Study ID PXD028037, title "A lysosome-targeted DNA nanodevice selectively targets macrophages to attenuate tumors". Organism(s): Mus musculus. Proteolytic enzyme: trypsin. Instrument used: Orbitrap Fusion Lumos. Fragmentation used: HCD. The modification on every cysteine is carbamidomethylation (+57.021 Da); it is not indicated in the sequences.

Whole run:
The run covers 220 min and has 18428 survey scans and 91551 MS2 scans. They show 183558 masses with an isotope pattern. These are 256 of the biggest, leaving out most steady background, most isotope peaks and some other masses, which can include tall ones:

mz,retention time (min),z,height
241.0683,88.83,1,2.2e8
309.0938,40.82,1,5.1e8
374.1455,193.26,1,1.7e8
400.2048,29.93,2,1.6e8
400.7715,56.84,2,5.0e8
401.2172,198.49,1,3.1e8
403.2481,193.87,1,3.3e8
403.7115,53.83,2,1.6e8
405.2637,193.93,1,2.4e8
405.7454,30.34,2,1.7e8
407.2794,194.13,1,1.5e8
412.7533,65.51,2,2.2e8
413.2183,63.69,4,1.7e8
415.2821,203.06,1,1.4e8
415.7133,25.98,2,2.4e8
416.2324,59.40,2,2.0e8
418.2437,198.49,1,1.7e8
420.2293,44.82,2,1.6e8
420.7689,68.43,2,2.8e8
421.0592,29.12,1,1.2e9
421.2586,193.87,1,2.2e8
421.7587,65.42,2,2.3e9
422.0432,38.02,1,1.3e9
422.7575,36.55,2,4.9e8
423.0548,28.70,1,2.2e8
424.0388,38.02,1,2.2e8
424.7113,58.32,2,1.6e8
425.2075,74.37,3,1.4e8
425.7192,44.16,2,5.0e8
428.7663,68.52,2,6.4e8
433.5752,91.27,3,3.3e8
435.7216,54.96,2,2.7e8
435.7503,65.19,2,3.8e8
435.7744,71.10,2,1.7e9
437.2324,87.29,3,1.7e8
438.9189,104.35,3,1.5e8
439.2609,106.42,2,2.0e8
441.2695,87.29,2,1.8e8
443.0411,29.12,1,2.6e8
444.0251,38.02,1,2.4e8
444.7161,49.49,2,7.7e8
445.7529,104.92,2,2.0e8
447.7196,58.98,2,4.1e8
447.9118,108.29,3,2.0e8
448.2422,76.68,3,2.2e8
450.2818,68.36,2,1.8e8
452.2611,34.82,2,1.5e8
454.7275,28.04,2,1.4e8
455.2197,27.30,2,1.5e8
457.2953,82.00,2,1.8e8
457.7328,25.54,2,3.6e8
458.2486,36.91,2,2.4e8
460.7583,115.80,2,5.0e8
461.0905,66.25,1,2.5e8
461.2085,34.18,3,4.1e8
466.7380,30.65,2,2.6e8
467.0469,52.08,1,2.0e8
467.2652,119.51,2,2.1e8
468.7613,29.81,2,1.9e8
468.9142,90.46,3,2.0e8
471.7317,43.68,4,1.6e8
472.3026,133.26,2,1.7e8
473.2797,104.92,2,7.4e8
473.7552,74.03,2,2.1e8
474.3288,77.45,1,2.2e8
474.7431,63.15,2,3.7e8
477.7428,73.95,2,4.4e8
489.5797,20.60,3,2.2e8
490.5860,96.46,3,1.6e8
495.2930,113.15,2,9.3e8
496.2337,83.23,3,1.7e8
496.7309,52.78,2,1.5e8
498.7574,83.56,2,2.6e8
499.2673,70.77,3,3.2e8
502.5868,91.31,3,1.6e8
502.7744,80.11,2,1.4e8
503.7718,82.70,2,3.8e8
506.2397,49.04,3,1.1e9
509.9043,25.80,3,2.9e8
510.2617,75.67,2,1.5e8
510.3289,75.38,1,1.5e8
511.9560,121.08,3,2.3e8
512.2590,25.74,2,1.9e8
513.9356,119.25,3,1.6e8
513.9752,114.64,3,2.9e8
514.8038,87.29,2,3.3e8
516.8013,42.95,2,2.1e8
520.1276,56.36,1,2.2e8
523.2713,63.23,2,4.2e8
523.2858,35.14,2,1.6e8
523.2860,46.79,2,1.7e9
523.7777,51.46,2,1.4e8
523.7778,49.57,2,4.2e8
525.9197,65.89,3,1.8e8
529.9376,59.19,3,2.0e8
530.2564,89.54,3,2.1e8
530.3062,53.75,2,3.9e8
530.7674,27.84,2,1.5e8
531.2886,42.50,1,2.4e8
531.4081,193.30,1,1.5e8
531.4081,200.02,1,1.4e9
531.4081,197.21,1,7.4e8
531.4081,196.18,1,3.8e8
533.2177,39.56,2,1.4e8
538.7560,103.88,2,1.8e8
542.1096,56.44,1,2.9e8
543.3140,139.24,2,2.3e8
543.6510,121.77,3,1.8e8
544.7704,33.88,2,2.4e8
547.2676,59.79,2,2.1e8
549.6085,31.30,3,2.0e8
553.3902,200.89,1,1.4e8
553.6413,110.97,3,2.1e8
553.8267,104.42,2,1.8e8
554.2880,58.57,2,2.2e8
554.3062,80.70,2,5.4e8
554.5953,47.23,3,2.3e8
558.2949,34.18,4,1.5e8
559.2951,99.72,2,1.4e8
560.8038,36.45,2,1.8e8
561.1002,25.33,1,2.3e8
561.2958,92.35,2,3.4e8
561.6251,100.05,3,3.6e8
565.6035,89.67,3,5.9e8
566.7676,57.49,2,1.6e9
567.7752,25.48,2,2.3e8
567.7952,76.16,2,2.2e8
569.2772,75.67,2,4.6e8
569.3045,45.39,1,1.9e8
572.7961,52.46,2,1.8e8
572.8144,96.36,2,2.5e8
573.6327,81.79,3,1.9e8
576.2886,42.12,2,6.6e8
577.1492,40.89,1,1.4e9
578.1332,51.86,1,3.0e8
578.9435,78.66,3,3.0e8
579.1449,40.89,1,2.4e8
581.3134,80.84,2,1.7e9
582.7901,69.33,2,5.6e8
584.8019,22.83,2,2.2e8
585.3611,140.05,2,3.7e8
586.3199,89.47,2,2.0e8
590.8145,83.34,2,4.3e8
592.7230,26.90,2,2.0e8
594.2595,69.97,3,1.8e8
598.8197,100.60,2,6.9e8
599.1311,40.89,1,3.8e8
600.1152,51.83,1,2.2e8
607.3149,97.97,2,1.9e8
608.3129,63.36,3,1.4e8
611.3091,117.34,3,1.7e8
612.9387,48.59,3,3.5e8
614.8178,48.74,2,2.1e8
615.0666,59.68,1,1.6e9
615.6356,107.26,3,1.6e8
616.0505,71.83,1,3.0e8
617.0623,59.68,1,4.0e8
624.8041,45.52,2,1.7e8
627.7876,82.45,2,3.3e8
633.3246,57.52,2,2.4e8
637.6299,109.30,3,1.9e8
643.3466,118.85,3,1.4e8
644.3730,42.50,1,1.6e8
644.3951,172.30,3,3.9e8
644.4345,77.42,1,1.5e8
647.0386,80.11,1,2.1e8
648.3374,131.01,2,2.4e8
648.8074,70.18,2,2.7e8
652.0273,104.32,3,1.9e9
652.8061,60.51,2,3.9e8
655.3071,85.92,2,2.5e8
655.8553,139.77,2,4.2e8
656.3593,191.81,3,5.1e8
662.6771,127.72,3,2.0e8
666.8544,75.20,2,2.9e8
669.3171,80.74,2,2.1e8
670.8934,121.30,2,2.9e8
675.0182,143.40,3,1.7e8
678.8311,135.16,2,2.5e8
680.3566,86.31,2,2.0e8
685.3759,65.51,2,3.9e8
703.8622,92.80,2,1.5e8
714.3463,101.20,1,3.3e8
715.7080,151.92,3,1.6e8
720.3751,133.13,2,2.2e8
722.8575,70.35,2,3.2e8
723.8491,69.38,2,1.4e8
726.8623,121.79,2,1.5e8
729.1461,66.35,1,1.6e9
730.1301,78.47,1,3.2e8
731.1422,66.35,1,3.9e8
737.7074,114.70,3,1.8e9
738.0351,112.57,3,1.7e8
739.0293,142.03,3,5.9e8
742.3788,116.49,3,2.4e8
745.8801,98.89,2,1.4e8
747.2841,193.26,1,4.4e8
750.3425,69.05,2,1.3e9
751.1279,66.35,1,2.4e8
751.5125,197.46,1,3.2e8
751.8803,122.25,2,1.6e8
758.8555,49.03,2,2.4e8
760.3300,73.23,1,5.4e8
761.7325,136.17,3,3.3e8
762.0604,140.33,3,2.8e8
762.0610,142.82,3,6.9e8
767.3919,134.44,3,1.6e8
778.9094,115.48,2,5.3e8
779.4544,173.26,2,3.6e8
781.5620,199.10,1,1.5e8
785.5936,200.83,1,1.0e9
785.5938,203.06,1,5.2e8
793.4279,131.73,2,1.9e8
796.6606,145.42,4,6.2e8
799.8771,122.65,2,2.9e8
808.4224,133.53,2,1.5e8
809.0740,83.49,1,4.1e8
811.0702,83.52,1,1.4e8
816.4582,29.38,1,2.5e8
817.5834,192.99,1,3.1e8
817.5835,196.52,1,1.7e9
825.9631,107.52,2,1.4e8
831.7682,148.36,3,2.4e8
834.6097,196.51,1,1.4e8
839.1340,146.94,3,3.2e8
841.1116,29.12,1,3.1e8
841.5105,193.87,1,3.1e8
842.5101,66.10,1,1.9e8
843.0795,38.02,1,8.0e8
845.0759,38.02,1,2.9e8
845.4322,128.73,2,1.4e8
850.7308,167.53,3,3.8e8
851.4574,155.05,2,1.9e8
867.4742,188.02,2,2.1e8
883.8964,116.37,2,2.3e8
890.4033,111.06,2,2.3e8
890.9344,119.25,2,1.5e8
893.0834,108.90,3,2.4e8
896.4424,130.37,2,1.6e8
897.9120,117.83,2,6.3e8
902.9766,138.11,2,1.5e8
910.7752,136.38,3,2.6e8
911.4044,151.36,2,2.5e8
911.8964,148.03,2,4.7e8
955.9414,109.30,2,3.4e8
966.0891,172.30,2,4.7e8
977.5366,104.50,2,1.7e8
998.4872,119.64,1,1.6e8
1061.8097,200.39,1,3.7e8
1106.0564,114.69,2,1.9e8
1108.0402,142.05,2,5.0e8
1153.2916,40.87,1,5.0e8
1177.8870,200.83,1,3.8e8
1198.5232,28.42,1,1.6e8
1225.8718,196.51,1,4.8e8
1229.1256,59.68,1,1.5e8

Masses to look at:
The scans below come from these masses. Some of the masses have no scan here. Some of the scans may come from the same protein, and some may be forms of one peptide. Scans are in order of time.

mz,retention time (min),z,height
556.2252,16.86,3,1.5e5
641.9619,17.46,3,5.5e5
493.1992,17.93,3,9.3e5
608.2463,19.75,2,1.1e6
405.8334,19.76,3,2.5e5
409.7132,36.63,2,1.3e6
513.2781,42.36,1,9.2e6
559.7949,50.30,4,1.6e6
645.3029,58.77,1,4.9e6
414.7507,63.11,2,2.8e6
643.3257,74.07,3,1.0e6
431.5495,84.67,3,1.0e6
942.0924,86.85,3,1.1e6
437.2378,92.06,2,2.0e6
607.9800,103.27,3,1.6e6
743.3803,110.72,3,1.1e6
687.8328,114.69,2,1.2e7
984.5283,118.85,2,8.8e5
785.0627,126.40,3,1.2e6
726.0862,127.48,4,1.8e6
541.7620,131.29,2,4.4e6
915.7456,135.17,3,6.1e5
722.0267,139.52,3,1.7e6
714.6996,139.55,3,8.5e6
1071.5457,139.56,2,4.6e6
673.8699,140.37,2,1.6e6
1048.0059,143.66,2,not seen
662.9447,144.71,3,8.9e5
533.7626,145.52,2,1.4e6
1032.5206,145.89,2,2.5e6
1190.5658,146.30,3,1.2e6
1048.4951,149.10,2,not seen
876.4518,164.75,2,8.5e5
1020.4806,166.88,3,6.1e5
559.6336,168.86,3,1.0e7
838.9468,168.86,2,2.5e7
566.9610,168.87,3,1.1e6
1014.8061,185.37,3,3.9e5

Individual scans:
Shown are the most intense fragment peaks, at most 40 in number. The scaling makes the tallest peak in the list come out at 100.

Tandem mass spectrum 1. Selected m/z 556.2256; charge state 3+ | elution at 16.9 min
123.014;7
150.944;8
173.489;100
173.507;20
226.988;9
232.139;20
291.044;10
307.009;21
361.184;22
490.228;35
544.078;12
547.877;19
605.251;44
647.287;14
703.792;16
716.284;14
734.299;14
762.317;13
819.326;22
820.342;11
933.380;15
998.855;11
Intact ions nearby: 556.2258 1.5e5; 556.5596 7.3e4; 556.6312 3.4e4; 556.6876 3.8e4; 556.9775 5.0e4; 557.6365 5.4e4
Candidates:
- MERETN[Deamidated]GNEDEEGR, 95%
Peak identities:
232.14 y(2)
361.18 y(3)
490.23 y(4)
605.25 y(5)
647.29 b(5)
703.79 y(12)(2+)
716.28 y(6)-H2O
734.30 y(6)
762.32 b(6)
819.33 b(7)
933.38 b(8)

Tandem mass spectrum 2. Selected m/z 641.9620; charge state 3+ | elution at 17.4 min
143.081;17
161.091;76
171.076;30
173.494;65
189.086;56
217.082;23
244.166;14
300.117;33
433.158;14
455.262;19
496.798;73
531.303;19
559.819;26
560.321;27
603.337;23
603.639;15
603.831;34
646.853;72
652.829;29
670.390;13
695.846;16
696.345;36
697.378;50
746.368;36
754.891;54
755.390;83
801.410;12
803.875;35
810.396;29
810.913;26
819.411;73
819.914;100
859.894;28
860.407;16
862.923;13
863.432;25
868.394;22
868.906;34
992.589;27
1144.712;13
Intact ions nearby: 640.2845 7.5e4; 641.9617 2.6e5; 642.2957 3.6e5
Candidates:
- TSEDTSSGS[Phospho]PPKKSPGGPK, 98%
Peak identities:
161.09 a(2)
171.08 b(2)-H2O
189.09 b(2)
217.08 int. SE
244.17 y(2)
300.12 b(3)-H2O
433.16 b(4)
455.26 y(5)
496.80 y(10)(2+)
531.30 y(11)-H3PO4(2+)
559.82 y(12)-H3PO4(2+)
560.32 y(12)-H3PO4(2+) M+1
603.34 y(13)-H3PO4(2+)
646.85 y(14)-H3PO4(2+)
670.39 y(7)
695.85 y(14)(2+)
697.38 y(15)-H3PO4(2+)
746.37 y(15)(2+)
754.89 y(16)-H3PO4(2+)
755.39 y(16)-H3PO4(2+) M+1
803.88 y(16)(2+)
819.41 y(17)-H3PO4(2+)
819.91 y(17)-H3PO4(2+) M+1
859.89 y(17)-NH3(2+)
862.92 y(18)-H3PO4(2+)
863.43 y(18)-H3PO4(2+) M+1
868.39 y(17)(2+)
992.59 y(10)

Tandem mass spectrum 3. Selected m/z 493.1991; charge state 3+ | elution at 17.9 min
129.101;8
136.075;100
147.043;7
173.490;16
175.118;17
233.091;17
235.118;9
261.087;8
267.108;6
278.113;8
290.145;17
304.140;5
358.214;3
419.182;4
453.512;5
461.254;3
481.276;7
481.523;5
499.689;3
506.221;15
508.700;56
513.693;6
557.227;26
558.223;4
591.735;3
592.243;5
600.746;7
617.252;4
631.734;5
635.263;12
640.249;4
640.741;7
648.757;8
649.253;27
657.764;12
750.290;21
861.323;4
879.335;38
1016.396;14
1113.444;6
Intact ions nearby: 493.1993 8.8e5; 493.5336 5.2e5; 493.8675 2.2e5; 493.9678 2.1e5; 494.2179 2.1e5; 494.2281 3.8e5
Candidates:
- YNSPHEDESEDR, 99%
Peak identities:
136.08 imm. Y
175.12 y(1)
235.12 int. PH
261.09 b(2)-NH3
267.11 int. HE
278.11 b(2)
290.15 y(2)
499.69 y(8)-H2O(2+)
506.22 y(4)
508.70 y(8)(2+)
557.23 y(9)(2+)
591.74 y(10)-H2O(2+)
600.75 y(10)(2+)
617.25 y(5)-H2O
635.26 y(5)
648.76 y(11)-H2O(2+)
649.25 y(11)-NH3(2+)
657.76 y(11)(2+)
750.29 y(6)
861.32 y(7)-H2O
879.34 y(7)
1016.40 y(8)
1113.44 y(9)

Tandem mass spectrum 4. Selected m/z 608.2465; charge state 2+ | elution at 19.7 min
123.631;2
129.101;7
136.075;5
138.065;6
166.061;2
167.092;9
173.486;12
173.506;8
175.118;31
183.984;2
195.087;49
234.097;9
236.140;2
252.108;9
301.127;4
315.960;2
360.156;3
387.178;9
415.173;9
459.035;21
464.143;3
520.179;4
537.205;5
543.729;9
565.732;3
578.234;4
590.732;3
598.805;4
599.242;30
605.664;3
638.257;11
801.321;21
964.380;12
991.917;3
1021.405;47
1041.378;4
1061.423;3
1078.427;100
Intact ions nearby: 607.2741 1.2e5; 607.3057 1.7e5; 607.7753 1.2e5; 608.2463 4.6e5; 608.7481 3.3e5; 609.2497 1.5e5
Candidates:
- HGGYYTCSDR, 99%
Peak identities:
136.08 imm. Y
167.09 a(2)
175.12 y(1)
195.09 b(2)
234.10 b(3)-H2O
252.11 b(3)
360.16 y(3)-NH3
387.18 a(4)
415.17 b(4)
464.14 int. TCSD
520.18 y(4)-NH3
537.21 y(4)
578.23 b(5)
599.24 p-H2O(2+)
638.26 y(5)
801.32 y(6)
964.38 y(7)
1021.41 y(8)
1041.38 b(9)
1078.43 y(9)

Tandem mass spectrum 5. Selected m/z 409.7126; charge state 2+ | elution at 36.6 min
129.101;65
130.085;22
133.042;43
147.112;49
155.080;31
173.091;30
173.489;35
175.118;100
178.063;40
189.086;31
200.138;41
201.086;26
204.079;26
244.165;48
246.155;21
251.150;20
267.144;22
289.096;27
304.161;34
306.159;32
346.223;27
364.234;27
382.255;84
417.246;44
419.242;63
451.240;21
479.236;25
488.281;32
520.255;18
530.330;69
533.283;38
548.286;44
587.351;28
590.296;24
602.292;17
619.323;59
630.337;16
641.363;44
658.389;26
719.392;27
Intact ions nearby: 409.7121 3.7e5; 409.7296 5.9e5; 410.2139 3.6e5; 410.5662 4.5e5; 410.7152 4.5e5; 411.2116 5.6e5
Candidates:
- CAGLEIR, 90%
- CAVLEAR, 10%
The fragments do not clearly separate these candidates.
Peak identities, assuming the first:
133.04 a(1)
175.12 y(1)
204.08 a(2)
289.10 b(3)
417.25 y(3)
530.33 y(4)
587.35 y(5)
641.36 y(6)-NH3
658.39 y(6)

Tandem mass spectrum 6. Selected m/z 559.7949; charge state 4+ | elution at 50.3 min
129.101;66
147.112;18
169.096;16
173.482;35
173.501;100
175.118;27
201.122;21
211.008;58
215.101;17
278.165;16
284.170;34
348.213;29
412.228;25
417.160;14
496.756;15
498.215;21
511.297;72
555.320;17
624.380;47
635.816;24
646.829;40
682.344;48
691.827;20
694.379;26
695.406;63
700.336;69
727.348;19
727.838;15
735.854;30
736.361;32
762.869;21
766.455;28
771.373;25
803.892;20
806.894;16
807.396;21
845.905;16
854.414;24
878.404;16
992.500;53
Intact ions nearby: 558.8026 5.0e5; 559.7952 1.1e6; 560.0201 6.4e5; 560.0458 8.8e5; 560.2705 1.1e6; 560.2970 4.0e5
Candidates:
- LKKEEQQQEEEAAALVQHK, 99%
Peak identities:
129.10 y(1)-H2O
147.11 y(1)
284.17 y(2)
348.21 y(6)(2+)
412.23 y(3)
511.30 y(4)
624.38 y(5)
635.82 b(10)(2+)
691.83 b(11)-NH3(2+)
700.34 b(11)(2+)
727.35 b(12)-NH3(2+)
735.85 b(12)(2+)
736.36 b(12)(2+) M+1
766.46 y(7)
771.37 b(13)(2+)
806.89 b(14)(2+)
807.40 b(14)(2+) M+1

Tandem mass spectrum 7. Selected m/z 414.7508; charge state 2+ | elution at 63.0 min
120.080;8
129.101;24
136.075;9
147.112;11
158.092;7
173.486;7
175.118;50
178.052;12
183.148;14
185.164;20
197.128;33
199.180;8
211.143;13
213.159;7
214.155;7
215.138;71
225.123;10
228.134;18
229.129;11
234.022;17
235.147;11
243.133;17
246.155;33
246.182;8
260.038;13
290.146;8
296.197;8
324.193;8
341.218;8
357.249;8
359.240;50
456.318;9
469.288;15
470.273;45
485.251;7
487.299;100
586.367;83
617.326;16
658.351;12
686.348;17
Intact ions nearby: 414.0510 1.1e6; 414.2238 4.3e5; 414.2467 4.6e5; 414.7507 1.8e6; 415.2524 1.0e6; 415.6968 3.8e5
Candidates:
- ELVQIAR, 99%
Peak identities:
158.09 y(1)-NH3
175.12 y(1)
185.16 int. LV-CO
213.16 int. LV
215.14 a(2)
225.12 b(2)-H2O
228.13 int. VQ
229.13 y(2)-NH3
243.13 b(2)
246.16 y(2)
324.19 b(3)-H2O
341.22 int. LVQ
359.24 y(3)
469.29 y(4)-H2O
470.27 y(4)-NH3
487.30 y(4)
586.37 y(5)

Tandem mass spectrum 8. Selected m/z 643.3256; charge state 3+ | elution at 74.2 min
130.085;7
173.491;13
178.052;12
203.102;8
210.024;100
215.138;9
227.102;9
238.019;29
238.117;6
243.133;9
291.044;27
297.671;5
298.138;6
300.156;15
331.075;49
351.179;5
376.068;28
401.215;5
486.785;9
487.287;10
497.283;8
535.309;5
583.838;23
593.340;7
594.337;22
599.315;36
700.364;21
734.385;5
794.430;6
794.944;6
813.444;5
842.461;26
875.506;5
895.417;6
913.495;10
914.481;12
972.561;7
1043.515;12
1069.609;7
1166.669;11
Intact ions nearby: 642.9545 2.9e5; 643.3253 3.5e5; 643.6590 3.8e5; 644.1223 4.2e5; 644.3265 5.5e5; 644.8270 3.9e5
Candidates:
- TTPSAPAASTETLTPTPER, 90%
Peak identities:
203.10 b(2)
300.16 b(3)
401.22 y(3)
599.32 y(5)
700.36 y(6)
813.44 y(7)

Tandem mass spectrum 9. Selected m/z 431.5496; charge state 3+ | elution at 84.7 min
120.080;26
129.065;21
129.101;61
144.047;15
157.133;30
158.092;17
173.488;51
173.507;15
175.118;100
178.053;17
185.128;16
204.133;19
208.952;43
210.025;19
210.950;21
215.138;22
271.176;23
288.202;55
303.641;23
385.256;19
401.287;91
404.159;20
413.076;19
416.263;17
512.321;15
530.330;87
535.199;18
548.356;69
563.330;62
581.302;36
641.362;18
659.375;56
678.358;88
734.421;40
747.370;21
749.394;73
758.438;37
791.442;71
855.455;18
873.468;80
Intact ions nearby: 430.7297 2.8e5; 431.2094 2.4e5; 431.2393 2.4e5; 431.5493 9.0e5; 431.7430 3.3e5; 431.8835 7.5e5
Candidates:
- MCKDVEELLR, 99%
Peak identities:
158.09 y(1)-NH3
175.12 y(1)
271.18 y(2)-NH3
288.20 y(2)
401.29 y(3)
404.16 int. CKD
512.32 y(4)-H2O
530.33 y(4)
535.20 b(4)
581.30 y(9)(2+)
641.36 y(5)-H2O
659.38 y(5)
758.44 y(6)
855.46 y(7)-H2O
873.47 y(7)

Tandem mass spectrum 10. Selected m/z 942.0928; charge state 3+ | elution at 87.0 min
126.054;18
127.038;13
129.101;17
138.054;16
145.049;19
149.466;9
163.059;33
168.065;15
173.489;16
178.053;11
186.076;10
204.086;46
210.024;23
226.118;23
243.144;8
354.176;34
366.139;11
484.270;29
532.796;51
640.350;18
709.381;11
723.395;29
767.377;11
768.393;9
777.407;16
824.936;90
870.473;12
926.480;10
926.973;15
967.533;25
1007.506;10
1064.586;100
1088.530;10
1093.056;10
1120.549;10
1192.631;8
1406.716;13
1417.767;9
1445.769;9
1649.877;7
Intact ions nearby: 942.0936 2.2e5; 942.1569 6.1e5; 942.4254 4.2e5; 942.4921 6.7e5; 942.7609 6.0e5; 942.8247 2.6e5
Candidates: unknown

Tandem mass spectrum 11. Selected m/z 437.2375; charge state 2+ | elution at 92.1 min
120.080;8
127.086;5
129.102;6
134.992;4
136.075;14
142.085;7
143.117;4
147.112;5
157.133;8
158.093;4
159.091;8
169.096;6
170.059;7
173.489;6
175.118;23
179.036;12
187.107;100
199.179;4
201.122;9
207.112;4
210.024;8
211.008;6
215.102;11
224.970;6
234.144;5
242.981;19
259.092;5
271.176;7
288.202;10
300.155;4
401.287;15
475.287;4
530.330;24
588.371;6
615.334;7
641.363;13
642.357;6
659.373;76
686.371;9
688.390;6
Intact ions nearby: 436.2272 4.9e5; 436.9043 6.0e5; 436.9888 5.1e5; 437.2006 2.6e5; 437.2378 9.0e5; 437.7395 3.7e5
Relative to scan 9, the neutral mass is about 419.17 Da lighter. The peaks in common include that scan's y(1), y(2), y(3), y(4) and y(5).
Candidates:
- DVEELLR, 99%
Peak identities:
158.09 y(1)-NH3
175.12 y(1)
187.11 a(2)
215.10 b(2)
259.09 int. EE
271.18 y(2)-NH3
288.20 y(2)
401.29 y(3)
530.33 y(4)
641.36 y(5)-H2O
659.37 y(5)

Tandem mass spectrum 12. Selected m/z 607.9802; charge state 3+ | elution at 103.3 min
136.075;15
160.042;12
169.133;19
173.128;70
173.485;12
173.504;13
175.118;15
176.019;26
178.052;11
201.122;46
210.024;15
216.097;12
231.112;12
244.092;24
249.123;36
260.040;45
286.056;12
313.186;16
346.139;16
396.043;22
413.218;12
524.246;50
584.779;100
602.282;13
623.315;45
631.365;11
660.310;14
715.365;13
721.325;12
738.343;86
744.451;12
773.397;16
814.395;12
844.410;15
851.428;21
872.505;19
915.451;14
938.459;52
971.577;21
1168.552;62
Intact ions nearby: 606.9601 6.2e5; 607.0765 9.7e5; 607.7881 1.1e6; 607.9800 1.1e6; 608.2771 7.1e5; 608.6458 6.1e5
Candidates:
- SLLSGPVPGEASWTHQR, 90%
Peak identities:
173.13 a(2)
175.12 y(1)
201.12 b(2)
584.78 y(10)(2+)
814.40 y(6)
1168.55 y(10)
Probably mixed in: EFSIDVGYER, 2+, precursor 607.79. Ions: y(4) 524.25, y(5) 623.32, y(6) 738.34, y(7) 851.43, y(8) 938.46

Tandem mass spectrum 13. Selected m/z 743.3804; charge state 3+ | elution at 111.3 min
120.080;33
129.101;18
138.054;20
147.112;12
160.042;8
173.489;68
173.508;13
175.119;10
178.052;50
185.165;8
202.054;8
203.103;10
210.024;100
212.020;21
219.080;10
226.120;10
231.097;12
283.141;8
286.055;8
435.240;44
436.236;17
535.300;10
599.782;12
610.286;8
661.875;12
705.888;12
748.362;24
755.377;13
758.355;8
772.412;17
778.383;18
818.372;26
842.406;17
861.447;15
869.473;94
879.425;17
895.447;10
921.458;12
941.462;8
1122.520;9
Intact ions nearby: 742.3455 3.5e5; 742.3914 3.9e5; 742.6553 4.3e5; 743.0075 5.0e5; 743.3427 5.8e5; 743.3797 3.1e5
Candidates:
- TEMKQEAPPSFLPPEASQLK, 90%
Peak identities:
120.08 imm. F
129.10 y(1)-H2O
147.11 y(1)
203.10 a(2)
231.10 b(2)
435.24 y(8)(2+)
610.29 int. PPEASQ
705.89 y(13)(2+)
772.41 y(7)
818.37 b(7)
861.45 y(16)-NH3(2+)
869.47 y(8)
Probably mixed in: AM[Oxidation]LSGPGQFAENETNEVNFR, 3+, precursor 743.01. Ions: y(1) 175.12, b(2) 219.08, y(4) 535.30, b(8) 758.36, y(6) 778.38, y(9) 1122.52

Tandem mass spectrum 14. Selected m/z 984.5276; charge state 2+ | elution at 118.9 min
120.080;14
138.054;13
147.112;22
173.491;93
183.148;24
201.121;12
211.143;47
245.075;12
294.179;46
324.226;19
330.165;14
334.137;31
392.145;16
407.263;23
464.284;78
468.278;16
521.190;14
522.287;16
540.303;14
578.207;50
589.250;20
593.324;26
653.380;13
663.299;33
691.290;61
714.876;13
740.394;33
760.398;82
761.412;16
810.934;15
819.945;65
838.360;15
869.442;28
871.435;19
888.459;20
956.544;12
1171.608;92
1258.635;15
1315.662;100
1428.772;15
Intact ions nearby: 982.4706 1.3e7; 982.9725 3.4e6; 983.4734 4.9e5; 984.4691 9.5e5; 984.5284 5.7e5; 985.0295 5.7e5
Candidates:
- EVTPLIGSPSVQPSCGVIK, 90%
Peak identities:
147.11 y(1)
183.15 int. PL-CO
201.12 a(2)
211.14 int. PL
324.23 int. PLI
330.17 b(3)
468.28 int. PLIGS
522.29 b(5)-H2O
540.30 b(5)
653.38 b(6)
714.88 y(14)(2+)
760.40 y(7)
810.93 y(16)-H2O(2+)
819.95 y(16)(2+)
871.44 y(8)-NH3
888.46 y(8)
1171.61 y(11)
1258.64 y(12)
1315.66 y(13)

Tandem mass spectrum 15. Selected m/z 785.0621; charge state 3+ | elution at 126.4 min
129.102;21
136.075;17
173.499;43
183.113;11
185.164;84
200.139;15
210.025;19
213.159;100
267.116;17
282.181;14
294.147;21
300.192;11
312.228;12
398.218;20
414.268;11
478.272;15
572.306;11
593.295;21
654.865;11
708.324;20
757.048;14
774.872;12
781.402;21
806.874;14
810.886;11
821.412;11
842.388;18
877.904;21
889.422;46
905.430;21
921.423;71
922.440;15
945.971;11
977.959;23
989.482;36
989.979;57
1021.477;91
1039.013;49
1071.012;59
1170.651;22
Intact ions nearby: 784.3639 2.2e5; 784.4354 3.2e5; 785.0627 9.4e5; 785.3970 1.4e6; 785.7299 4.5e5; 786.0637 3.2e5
Candidates:
- VLVSLSAAGRDEGNYLDDALM[Oxidation]K, 99%
Peak identities:
129.10 y(1)-H2O
136.08 imm. Y
185.16 a(2)
213.16 b(2)
282.18 int. LVS-H2O
294.15 y(2)
300.19 int. LVS
312.23 b(3)
414.27 y(4)-CH4SO
478.27 y(4)
593.30 y(5)
708.32 y(6)
774.87 y(14)-CH4SO(2+)
806.87 y(14)(2+)
821.41 y(7)
842.39 y(15)(2+)
877.90 y(16)(2+)
889.42 y(17)-CH4SO(2+)
921.42 y(17)(2+)
977.96 y(18)(2+)
989.48 y(19)-CH4SO(2+)
989.98 y(19)-CH4SO(2+) M+1
1021.48 y(19)(2+)
1039.01 y(20)-CH4SO(2+)
1071.01 y(20)(2+)

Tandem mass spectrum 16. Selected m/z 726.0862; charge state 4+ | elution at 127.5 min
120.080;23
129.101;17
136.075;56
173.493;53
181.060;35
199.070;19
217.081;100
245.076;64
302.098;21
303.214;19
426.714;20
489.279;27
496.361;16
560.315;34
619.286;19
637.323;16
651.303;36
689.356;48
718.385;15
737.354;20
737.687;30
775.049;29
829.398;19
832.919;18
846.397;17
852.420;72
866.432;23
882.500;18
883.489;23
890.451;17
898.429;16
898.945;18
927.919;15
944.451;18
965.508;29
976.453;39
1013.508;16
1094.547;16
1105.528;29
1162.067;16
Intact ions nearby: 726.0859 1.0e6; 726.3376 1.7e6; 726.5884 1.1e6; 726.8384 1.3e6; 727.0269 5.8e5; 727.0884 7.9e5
Candidates:
- DEGNYLDDALMKQDAQELYEAGEKR, 99%
Peak identities:
136.08 imm. Y
217.08 a(2)
245.08 b(2)
302.10 b(3)
303.21 y(2)
426.71 y(7)(2+)
489.28 y(4)
560.32 y(5)
689.36 y(6)
737.35 y(19)(3+)
737.69 y(19)(3+) M+1
775.05 y(20)(3+)
829.40 y(21)(3+)
832.92 y(14)(2+)
852.42 y(7)
898.43 y(15)(2+)
965.51 y(8)
1094.55 y(9)
1105.53 y(19)(2+)
1162.07 y(20)(2+)

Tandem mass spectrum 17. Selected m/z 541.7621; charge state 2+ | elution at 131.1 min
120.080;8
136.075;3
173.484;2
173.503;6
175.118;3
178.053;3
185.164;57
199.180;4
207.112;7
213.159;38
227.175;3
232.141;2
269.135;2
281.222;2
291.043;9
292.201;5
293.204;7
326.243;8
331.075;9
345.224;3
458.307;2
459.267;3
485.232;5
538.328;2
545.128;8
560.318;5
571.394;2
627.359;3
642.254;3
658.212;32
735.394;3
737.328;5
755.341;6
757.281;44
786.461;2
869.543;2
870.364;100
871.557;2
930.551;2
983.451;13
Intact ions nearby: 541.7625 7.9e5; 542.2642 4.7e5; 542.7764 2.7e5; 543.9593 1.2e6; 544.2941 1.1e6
Candidates:
- VLLVLCGGDD with a sodium ion in place of a proton (+21.982 Da); the site is not settled, 90%
Peak identities:
185.16 a(2)
199.18 int. LL-CO
213.16 b(2)
227.18 int. LL
326.24 b(3)
545.13 y(5)
658.21 y(6)
757.28 y(7)
870.36 y(8)
983.45 y(9)

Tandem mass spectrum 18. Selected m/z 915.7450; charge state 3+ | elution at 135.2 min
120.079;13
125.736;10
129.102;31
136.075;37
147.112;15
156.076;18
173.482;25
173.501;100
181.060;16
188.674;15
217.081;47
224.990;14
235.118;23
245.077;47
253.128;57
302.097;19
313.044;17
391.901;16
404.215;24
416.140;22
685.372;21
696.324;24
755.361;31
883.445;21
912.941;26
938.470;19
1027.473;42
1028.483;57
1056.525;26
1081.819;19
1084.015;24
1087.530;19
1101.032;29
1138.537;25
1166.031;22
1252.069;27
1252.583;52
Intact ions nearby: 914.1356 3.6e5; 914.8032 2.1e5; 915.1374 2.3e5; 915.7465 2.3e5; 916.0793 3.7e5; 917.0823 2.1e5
Compared with scan 16, the neutral mass is about 156.10 Da lighter. Shared peaks include that scan's b(2) and b(3). Shifted by that mass, divided by the ion's charge: scan 16's y(2) to 147.11 (y(1) here), y(5) to 404.22 (y(4) here), y(7) to 696.32 (y(6) here), y(19)(2+) to 1027.47 (y(18)(2+) here), y(20)(2+) to 1084.02 (y(19)(2+) here).
Candidates:
- DEGNYLDDALMKQDAQELYEAGEK, 90%
Peak identities:
129.10 y(1)-H2O
136.08 imm. Y
147.11 y(1)
217.08 a(2)
245.08 b(2)
302.10 b(3)
404.22 y(4)
416.14 b(4)
696.32 y(6)
1027.47 y(18)(2+)
1084.02 y(19)(2+)
1252.58 y(11)

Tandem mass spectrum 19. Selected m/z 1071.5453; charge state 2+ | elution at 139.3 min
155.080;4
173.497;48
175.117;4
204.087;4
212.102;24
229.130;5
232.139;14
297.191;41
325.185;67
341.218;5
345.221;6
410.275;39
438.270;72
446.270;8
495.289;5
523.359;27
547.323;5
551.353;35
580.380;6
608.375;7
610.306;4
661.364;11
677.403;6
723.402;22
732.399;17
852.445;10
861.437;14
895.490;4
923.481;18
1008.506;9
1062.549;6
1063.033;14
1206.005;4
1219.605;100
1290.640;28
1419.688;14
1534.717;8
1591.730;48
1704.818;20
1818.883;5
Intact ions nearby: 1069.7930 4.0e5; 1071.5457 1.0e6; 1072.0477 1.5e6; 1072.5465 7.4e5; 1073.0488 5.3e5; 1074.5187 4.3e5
Candidates:
- PGGLLLGDEAPNFEANTTIGR, 99%
Peak identities:
155.08 b(2)
175.12 y(1)
212.10 b(3)
232.14 y(2)
297.19 a(4)
325.19 b(4)
341.22 int. GGLL
345.22 y(3)
410.28 a(5)
438.27 b(5)
446.27 y(4)
523.36 a(6)
547.32 y(5)
551.35 b(6)
580.38 a(7)
608.38 b(7)
610.31 y(11)(2+)
661.36 y(6)
723.40 b(8)
732.40 y(7)
852.45 b(9)
861.44 y(8)
895.49 a(10)
923.48 b(10)
1008.51 y(9)
1062.55 p-H2O(2+)
1063.03 p-NH3(2+)
1219.61 y(11)
1290.64 y(12)
1419.69 y(13)
1534.72 y(14)
1591.73 y(15)
1704.82 y(16)

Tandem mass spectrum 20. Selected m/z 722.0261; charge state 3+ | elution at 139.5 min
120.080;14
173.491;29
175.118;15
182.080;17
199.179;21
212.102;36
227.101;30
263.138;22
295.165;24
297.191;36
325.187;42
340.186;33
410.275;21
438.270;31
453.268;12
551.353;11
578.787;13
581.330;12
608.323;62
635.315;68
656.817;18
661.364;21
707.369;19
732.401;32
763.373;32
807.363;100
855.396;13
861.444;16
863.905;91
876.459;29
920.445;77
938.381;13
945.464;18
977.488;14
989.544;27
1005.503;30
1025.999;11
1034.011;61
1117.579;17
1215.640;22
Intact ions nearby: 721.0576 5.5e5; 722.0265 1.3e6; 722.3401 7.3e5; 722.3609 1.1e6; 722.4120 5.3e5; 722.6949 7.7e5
Relative to scan 19, this peptide measures about 21.98 Da heavier. The peaks in common include that scan's b(3), b(4), b(5), b(6), y(1), y(6), y(7) and y(8). Shifted by that mass: that scan's b(10) to 945.46.
Candidates:
- PGGLLLGDEAPNFEANTTIGR + a sodium ion in place of a proton (+21.982 Da) (site open), 90%
Peak identities:
120.08 imm. F
175.12 y(1)
212.10 b(3)
297.19 a(4)
325.19 b(4)
410.28 a(5)
438.27 b(5)
551.35 b(6)
661.36 y(6)
732.40 y(7)
807.36 y(15)(2+)
855.40 y(16)-NH3(2+)
861.44 y(8)
863.91 y(16)(2+)
920.45 y(17)(2+)
945.46 b(10)
1005.50 y(19)(2+)
1034.01 y(20)(2+)

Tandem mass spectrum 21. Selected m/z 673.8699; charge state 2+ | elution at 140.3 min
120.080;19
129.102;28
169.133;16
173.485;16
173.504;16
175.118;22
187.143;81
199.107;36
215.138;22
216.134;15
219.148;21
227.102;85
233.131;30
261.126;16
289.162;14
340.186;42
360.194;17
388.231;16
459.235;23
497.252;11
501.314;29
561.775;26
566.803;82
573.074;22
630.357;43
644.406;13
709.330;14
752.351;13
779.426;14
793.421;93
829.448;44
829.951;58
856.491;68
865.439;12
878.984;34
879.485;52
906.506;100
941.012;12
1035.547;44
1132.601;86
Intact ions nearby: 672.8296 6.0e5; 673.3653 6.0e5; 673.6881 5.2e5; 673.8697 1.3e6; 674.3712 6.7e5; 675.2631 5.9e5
Candidates:
- TLPELYELVNR, 99%
Peak identities:
175.12 y(1)
187.14 a(2)
199.11 int. PE-CO
215.14 b(2)
227.10 int. PE
289.16 y(2)
340.19 int. LPE
388.23 y(3)
501.31 y(4)
566.80 y(9)(2+)
630.36 y(5)
793.42 y(6)
906.51 y(7)
1035.55 y(8)
1132.60 y(9)

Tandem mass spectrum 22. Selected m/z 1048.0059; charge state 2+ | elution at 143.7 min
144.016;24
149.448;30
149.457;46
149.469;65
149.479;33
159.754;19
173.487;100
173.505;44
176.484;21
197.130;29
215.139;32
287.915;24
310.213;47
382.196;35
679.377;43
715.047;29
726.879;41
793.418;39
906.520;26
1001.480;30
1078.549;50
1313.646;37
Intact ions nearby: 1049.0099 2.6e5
Candidates:
- LTLEGCDVEGDINGFIQSK, 90%
Peak identities:
197.13 b(2)-H2O
215.14 b(2)
310.21 b(3)-H2O
679.38 y(6)
793.42 y(7)
1078.55 y(10)

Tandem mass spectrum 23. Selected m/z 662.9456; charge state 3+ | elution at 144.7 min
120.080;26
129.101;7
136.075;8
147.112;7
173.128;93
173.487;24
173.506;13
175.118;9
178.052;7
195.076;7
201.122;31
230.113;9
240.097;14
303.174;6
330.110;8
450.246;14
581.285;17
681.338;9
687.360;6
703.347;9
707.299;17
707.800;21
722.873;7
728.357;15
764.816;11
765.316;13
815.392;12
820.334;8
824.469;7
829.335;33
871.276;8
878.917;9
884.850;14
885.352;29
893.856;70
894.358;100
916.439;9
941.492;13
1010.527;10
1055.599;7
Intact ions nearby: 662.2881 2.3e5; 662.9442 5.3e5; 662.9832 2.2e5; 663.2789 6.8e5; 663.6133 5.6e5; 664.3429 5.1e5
Candidates:
- SLEEDICSDTSFMFQR, carrying a sodium ion in place of a proton (+21.982 Da) at an undetermined site, 90%
Peak identities:
120.08 imm. F
173.13 a(2)
175.12 y(1)
201.12 b(2)
303.17 y(2)
450.25 y(3)
581.29 y(4)
707.30 y(11)(2+)
707.80 y(11)(2+) M+1
728.36 y(5)
764.82 y(12)(2+)
765.32 y(12)(2+) M+1
815.39 y(6)
820.33 y(13)-H2O(2+)
829.34 y(13)(2+)
884.85 y(14)-H2O(2+)
885.35 y(14)-NH3(2+)
893.86 y(14)(2+)
894.36 y(14)(2+) M+1
916.44 y(7)

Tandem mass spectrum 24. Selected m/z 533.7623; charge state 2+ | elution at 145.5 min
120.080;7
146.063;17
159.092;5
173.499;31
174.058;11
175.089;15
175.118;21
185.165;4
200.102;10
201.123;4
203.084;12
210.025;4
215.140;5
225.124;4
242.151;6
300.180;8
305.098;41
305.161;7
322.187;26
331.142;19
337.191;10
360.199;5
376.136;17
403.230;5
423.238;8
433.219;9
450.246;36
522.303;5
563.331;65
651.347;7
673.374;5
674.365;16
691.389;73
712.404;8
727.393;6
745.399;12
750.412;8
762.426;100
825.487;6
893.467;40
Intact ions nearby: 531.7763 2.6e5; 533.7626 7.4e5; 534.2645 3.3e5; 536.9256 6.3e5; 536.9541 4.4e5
Candidates:
- [Acetyl]-MMAQLQFR, 99%
Peak identities:
120.08 imm. F
146.06 a(1)
174.06 b(1)
175.09 int. MA-CO
175.12 y(1)
200.10 int. AQ
203.08 int. MA
242.15 int. QL
305.10 b(2)
305.16 y(2)-NH3
322.19 y(2)
331.14 int. MAQ
376.14 b(3)
433.22 y(3)-NH3
450.25 y(3)
563.33 y(4)
674.37 y(5)-NH3
691.39 y(5)
745.40 y(6)-NH3
762.43 y(6)
893.47 y(7)

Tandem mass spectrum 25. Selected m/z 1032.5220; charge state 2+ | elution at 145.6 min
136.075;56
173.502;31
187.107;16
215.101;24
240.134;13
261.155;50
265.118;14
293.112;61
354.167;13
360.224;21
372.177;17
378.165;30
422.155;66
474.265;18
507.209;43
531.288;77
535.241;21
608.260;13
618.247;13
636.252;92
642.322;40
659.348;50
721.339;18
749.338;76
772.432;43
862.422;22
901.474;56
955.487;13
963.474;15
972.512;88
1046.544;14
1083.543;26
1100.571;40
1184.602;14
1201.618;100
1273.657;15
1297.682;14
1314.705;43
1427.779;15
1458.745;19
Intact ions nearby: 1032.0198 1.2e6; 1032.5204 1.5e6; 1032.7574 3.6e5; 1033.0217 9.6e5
Candidates: not identified
Several fragments fit a peptide of similar m/z: DVYEELLTQAEIQGNVNK, 2+, precursor 1032.02. Ions: b(2) 215.10, y(2) 261.16, y(3) 360.22, b(3) 378.17, y(4) 474.27, b(4) 507.21, y(5) 531.29, b(5) 636.25, y(6) 659.35, b(6) 749.34, y(7) 772.43, b(7) 862.42, y(8) 901.47, b(8) 963.47, y(9) 972.51, y(10) 1100.57, y(11) 1201.62, y(12) 1314.71, y(13) 1427.78

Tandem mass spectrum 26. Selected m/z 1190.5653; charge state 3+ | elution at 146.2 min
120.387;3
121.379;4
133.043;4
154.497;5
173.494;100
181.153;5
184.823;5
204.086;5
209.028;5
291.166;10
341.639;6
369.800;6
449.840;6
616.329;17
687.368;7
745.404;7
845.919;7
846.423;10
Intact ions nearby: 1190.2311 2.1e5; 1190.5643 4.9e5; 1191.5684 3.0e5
Candidates:
- ILSLACSPN[Deamidated]GASFVCSAAAPSLTSQTDSSAPDIGSK isolated at M+1, 60%
Peak identities:
133.04 imm. C(cam)
291.17 y(3)
616.33 y(6)
687.37 y(7)
845.92 y(17)(2+)
846.42 y(17)(2+) M+1

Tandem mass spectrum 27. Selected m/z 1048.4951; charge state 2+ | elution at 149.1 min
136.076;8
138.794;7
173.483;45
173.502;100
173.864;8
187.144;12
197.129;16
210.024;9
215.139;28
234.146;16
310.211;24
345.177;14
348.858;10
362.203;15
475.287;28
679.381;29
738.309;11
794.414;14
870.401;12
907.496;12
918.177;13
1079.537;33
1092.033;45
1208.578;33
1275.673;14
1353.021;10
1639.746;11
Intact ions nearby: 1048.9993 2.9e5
Relative to scan 22, this peptide measures about 0.98 Da heavier. Shared peaks include scan 22's b(2) and y(6). Shifted by that mass: that scan's y(7) to 794.41, y(10) to 1079.54.
Candidates:
- LTLEGCDVEGDIN[Deamidated]GFIQSK, 99%
Peak identities:
187.14 a(2)
197.13 b(2)-H2O
215.14 b(2)
234.15 y(2)
310.21 b(3)-H2O
345.18 y(3)-NH3
362.20 y(3)
475.29 y(4)
679.38 y(6)
794.41 y(7)
870.40 b(8)-H2O
907.50 y(8)
1079.54 y(10)
1208.58 y(11)
1639.75 y(15)

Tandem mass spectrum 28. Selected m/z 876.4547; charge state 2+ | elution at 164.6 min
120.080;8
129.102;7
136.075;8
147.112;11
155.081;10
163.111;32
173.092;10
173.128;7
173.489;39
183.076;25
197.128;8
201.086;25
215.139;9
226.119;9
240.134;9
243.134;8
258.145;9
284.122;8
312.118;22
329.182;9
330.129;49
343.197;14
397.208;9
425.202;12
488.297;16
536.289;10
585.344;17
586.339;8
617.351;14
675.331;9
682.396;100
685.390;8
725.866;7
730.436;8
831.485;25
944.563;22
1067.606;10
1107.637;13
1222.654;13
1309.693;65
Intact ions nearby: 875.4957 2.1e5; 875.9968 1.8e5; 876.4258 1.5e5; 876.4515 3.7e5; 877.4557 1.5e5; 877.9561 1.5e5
Candidates:
- EAEISDYLTIEELVK, 99%
Peak identities:
129.10 y(1)-H2O
136.08 imm. Y
147.11 y(1)
173.09 a(2)
183.08 b(2)-H2O
197.13 int. LT-H2O
201.09 b(2)
215.14 int. LT
243.13 int. EI
312.12 b(3)-H2O
330.13 b(3)
425.20 b(4)-H2O
617.35 y(5)
730.44 y(6)
831.49 y(7)
944.56 y(8)
1107.64 y(9)
1222.65 y(10)
1309.69 y(11)

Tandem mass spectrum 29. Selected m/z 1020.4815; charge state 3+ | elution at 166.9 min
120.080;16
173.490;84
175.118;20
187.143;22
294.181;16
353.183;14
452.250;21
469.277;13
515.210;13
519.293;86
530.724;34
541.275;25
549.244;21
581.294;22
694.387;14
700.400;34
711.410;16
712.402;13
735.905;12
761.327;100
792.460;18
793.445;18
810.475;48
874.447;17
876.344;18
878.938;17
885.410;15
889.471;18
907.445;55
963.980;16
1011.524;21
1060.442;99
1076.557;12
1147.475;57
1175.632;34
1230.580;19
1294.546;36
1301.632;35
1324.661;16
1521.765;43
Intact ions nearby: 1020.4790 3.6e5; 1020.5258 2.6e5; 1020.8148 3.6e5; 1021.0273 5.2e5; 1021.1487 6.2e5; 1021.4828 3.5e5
Candidates:
- QQLVELVAEQADLEQAFSPSDPDCVDR, 90%
Peak identities:
120.08 imm. F
175.12 y(1)
353.18 b(3)-NH3
452.25 b(4)-NH3
469.28 b(4)
530.72 y(9)(2+)
549.24 y(4)
581.29 b(5)-NH3
694.39 b(6)-NH3
711.41 b(6)
761.33 y(6)
792.46 b(7)-H2O
793.45 b(7)-NH3
810.48 b(7)
876.34 y(7)
1060.44 y(9)
1147.48 y(10)
1294.55 y(11)
1324.66 b(12)

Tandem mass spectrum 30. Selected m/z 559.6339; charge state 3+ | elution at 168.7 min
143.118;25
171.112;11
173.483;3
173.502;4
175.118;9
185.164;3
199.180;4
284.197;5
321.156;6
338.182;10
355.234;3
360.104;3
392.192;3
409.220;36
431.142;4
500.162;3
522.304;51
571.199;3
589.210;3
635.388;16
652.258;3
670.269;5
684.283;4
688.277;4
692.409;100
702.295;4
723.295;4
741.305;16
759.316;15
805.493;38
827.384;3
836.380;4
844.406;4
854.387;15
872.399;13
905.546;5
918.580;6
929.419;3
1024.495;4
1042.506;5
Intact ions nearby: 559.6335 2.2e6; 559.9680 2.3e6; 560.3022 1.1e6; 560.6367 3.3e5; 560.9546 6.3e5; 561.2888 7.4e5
Candidates:
- GLGTDEDAIIGILAYR, 99%
Peak identities:
143.12 a(2)
171.11 b(2)
175.12 y(1)
284.20 int. IIG
321.16 y(2)-NH3
338.18 y(2)
355.23 int. AIIG
360.10 int. DED
392.19 y(3)-NH3
409.22 y(3)
431.14 int. DEDA
522.30 y(4)
635.39 y(5)
670.27 b(7)-H2O
688.28 b(7)
692.41 y(6)
741.31 b(8)-H2O
759.32 b(8)
805.49 y(7)
844.41 a(9)
854.39 b(9)-H2O
872.40 b(9)
918.58 y(8)
1024.50 b(11)-H2O
1042.51 b(11)

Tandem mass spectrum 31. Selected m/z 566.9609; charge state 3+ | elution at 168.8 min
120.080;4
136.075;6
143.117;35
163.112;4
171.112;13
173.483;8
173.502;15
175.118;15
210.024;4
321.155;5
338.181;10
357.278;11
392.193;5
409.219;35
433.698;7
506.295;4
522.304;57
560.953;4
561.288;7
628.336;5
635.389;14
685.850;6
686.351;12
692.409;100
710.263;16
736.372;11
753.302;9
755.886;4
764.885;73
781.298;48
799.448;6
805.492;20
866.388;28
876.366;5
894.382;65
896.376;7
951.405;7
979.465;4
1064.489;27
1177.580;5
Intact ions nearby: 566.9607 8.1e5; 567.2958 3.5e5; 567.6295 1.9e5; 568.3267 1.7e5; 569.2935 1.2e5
Compared with scan 30, this peptide measures about 21.98 Da heavier. The peaks in common include scan 30's b(2), y(1), y(2), y(3), y(4), y(5), y(6) and y(7). Moved by the same mass: that scan's b(7) to 710.26, b(8) to 781.30, b(9) to 894.38, b(11) to 1064.49.
Candidates:
- GLGTDEDAIIGILAYR with a sodium ion in place of a proton (+21.982 Da) (unlocalised), 90%
Peak identities:
136.08 imm. Y
143.12 a(2)
171.11 b(2)
175.12 y(1)
321.16 y(2)-NH3
338.18 y(2)
392.19 y(3)-NH3
409.22 y(3)
522.30 y(4)
560.95 p-H2O(3+)
561.29 p-NH3(3+)
628.34 y(11)(2+)
635.39 y(5)
685.85 y(12)(2+)
692.41 y(6)
710.26 b(7)
736.37 y(13)(2+)
753.30 a(8)
755.89 y(14)-H2O(2+)
764.89 y(14)(2+)
781.30 b(8)
805.49 y(7)
866.39 a(9)
876.37 b(9)-H2O
894.38 b(9)
1064.49 b(11)
1177.58 b(12)

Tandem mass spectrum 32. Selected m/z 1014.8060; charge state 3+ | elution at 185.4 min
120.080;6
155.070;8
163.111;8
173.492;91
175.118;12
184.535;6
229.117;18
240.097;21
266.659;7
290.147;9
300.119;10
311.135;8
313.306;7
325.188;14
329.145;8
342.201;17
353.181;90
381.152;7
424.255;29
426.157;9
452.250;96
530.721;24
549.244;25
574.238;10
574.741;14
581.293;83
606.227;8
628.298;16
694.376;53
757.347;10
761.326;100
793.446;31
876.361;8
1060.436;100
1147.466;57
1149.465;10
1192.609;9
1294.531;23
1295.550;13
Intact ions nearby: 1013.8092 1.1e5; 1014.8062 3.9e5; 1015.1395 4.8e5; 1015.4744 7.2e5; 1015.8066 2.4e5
Relative to scan 29, the neutral mass is about 17.03 Da lighter. Recurring here: that scan's y(1), y(4), y(6), y(7), y(9), y(9)(2+), y(10) and y(11). Shifted by that mass: that scan's b(4) to 452.25, b(6) to 694.38, b(7) to 793.45.
Candidates:
- [Gln->pyro-Glu]-QQLVELVAEQADLEQAFSPSDPDCVDR, 99%
Peak identities:
120.08 imm. F
175.12 y(1)
229.12 int. VE
240.10 b(2)
290.15 y(2)
300.12 int. PSD
311.14 int. AEQ-H2O
325.19 a(3)
329.15 int. AEQ
342.20 int. LVE
353.18 b(3)
424.26 a(4)
452.25 b(4)
530.72 y(9)(2+)
549.24 y(4)
574.24 y(10)(2+)
574.74 y(10)(2+) M+1
581.29 b(5)
694.38 b(6)
761.33 y(6)
793.45 b(7)
876.36 y(7)
1060.44 y(9)
1147.47 y(10)
1192.61 b(11)
1294.53 y(11)

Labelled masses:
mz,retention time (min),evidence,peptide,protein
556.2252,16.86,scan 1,MERETN[Deamidated]GNEDEEGR,Ddx23
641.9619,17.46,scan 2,TSEDTSSGS[Phospho]PPKKSPGGPK,Api5
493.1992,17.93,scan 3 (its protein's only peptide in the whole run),YNSPHEDESEDR,Cd80 (rests on one peptide)
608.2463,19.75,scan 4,HGGYYTCSDR,Fuca2
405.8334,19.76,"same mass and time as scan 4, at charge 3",HGGYYTCSDR,Fuca2
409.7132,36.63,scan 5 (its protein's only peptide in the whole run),CAGLEIR,Pwwp4c (rests on one peptide)
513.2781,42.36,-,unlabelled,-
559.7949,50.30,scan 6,LKKEEQQQEEEAAALVQHK,Wdr91
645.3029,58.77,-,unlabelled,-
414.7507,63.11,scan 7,ELVQIAR,Pstpip1
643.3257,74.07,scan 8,TTPSAPAASTETLTPTPER,Pstpip1
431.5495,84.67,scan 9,MCKDVEELLR,Pstpip1
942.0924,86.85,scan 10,unlabelled,-
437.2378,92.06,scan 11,DVEELLR,Pstpip1
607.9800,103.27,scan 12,SLLSGPVPGEASWTHQR,Wdr91
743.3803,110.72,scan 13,TEMKQEAPPSFLPPEASQLK,Hnrnpul1
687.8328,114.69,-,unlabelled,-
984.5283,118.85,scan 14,EVTPLIGSPSVQPSCGVIK,a variant or close relative of Pstpip1
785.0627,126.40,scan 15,VLVSLSAAGRDEGNYLDDALM[Oxidation]K,Anxa4
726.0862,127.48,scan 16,DEGNYLDDALMKQDAQELYEAGEKR,Anxa4
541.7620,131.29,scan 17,"VLLVLCGGDD, carrying a sodium ion in place of a proton (+21.982 Da) at an undetermined site",Anxa4
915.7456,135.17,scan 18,DEGNYLDDALMKQDAQELYEAGEK,Anxa4
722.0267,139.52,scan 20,PGGLLLGDEAPNFEANTTIGR with a sodium ion in place of a proton (+21.982 Da); the site is not settled,Prdx6
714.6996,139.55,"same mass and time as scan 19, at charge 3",PGGLLLGDEAPNFEANTTIGR,Prdx6
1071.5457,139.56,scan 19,PGGLLLGDEAPNFEANTTIGR,Prdx6
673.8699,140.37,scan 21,TLPELYELVNR,Fuca2
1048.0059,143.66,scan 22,LTLEGCDVEGDINGFIQSK,Pstpip1
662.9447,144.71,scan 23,"SLEEDICSDTSFMFQR, carrying a sodium ion in place of a proton (+21.982 Da) at an undetermined site",Anxa4
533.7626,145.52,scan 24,[Acetyl]-MMAQLQFR,Pstpip1
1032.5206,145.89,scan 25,unlabelled,-
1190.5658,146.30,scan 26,ILSLACSPN[Deamidated]GASFVCSAAAPSLTSQTDSSAPDIGSK isolated at M+1 (uncertain),"Wdr91, if the peptide is right"
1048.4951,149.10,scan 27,LTLEGCDVEGDIN[Deamidated]GFIQSK,Pstpip1
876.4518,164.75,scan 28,EAEISDYLTIEELVK,Fuca2
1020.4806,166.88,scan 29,QQLVELVAEQADLEQAFSPSDPDCVDR,Api5
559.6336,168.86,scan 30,GLGTDEDAIIGILAYR,Anxa4
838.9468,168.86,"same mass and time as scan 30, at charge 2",GLGTDEDAIIGILAYR,Anxa4
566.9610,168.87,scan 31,"GLGTDEDAIIGILAYR, carrying a sodium ion in place of a proton (+21.982 Da) at an undetermined site",Anxa4
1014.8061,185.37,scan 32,[Gln->pyro-Glu]-QQLVELVAEQADLEQAFSPSDPDCVDR,Api5

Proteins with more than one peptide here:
- Scans 2, 29 and 32: 2 peptides of Apoptosis inhibitor 5 (Api5, O35841). These scans cover residues 211-237 and 456-474 of its 504 residues.
- Scans 4, 21 and 28: 3 peptides of Plasma alpha-L-fucosidase (Fuca2, Q99KR8). These scans cover residues 203-213, 265-274 and 301-315 of its 461 residues.
- Scans 6 and 12: 2 peptides of WD repeat-containing protein 91 (Wdr91, Q7TMQ7). These scans cover residues 209-227 and 314-330 of its 748 residues. Scan 26 may belong here too.
- Scans 7, 8, 9, 11, 14, 22, 24 and 27: 7 peptides of Proline-serine-threonine phosphatase-interacting protein 1 (Pstpip1, P97814) or of its close relatives.
- Scans 15, 16, 17, 18, 23, 30 and 31: 6 peptides of Annexin A4 (Anxa4, P97429). These scans cover residues 29-44, 135-185 and 310-319 of its 319 residues.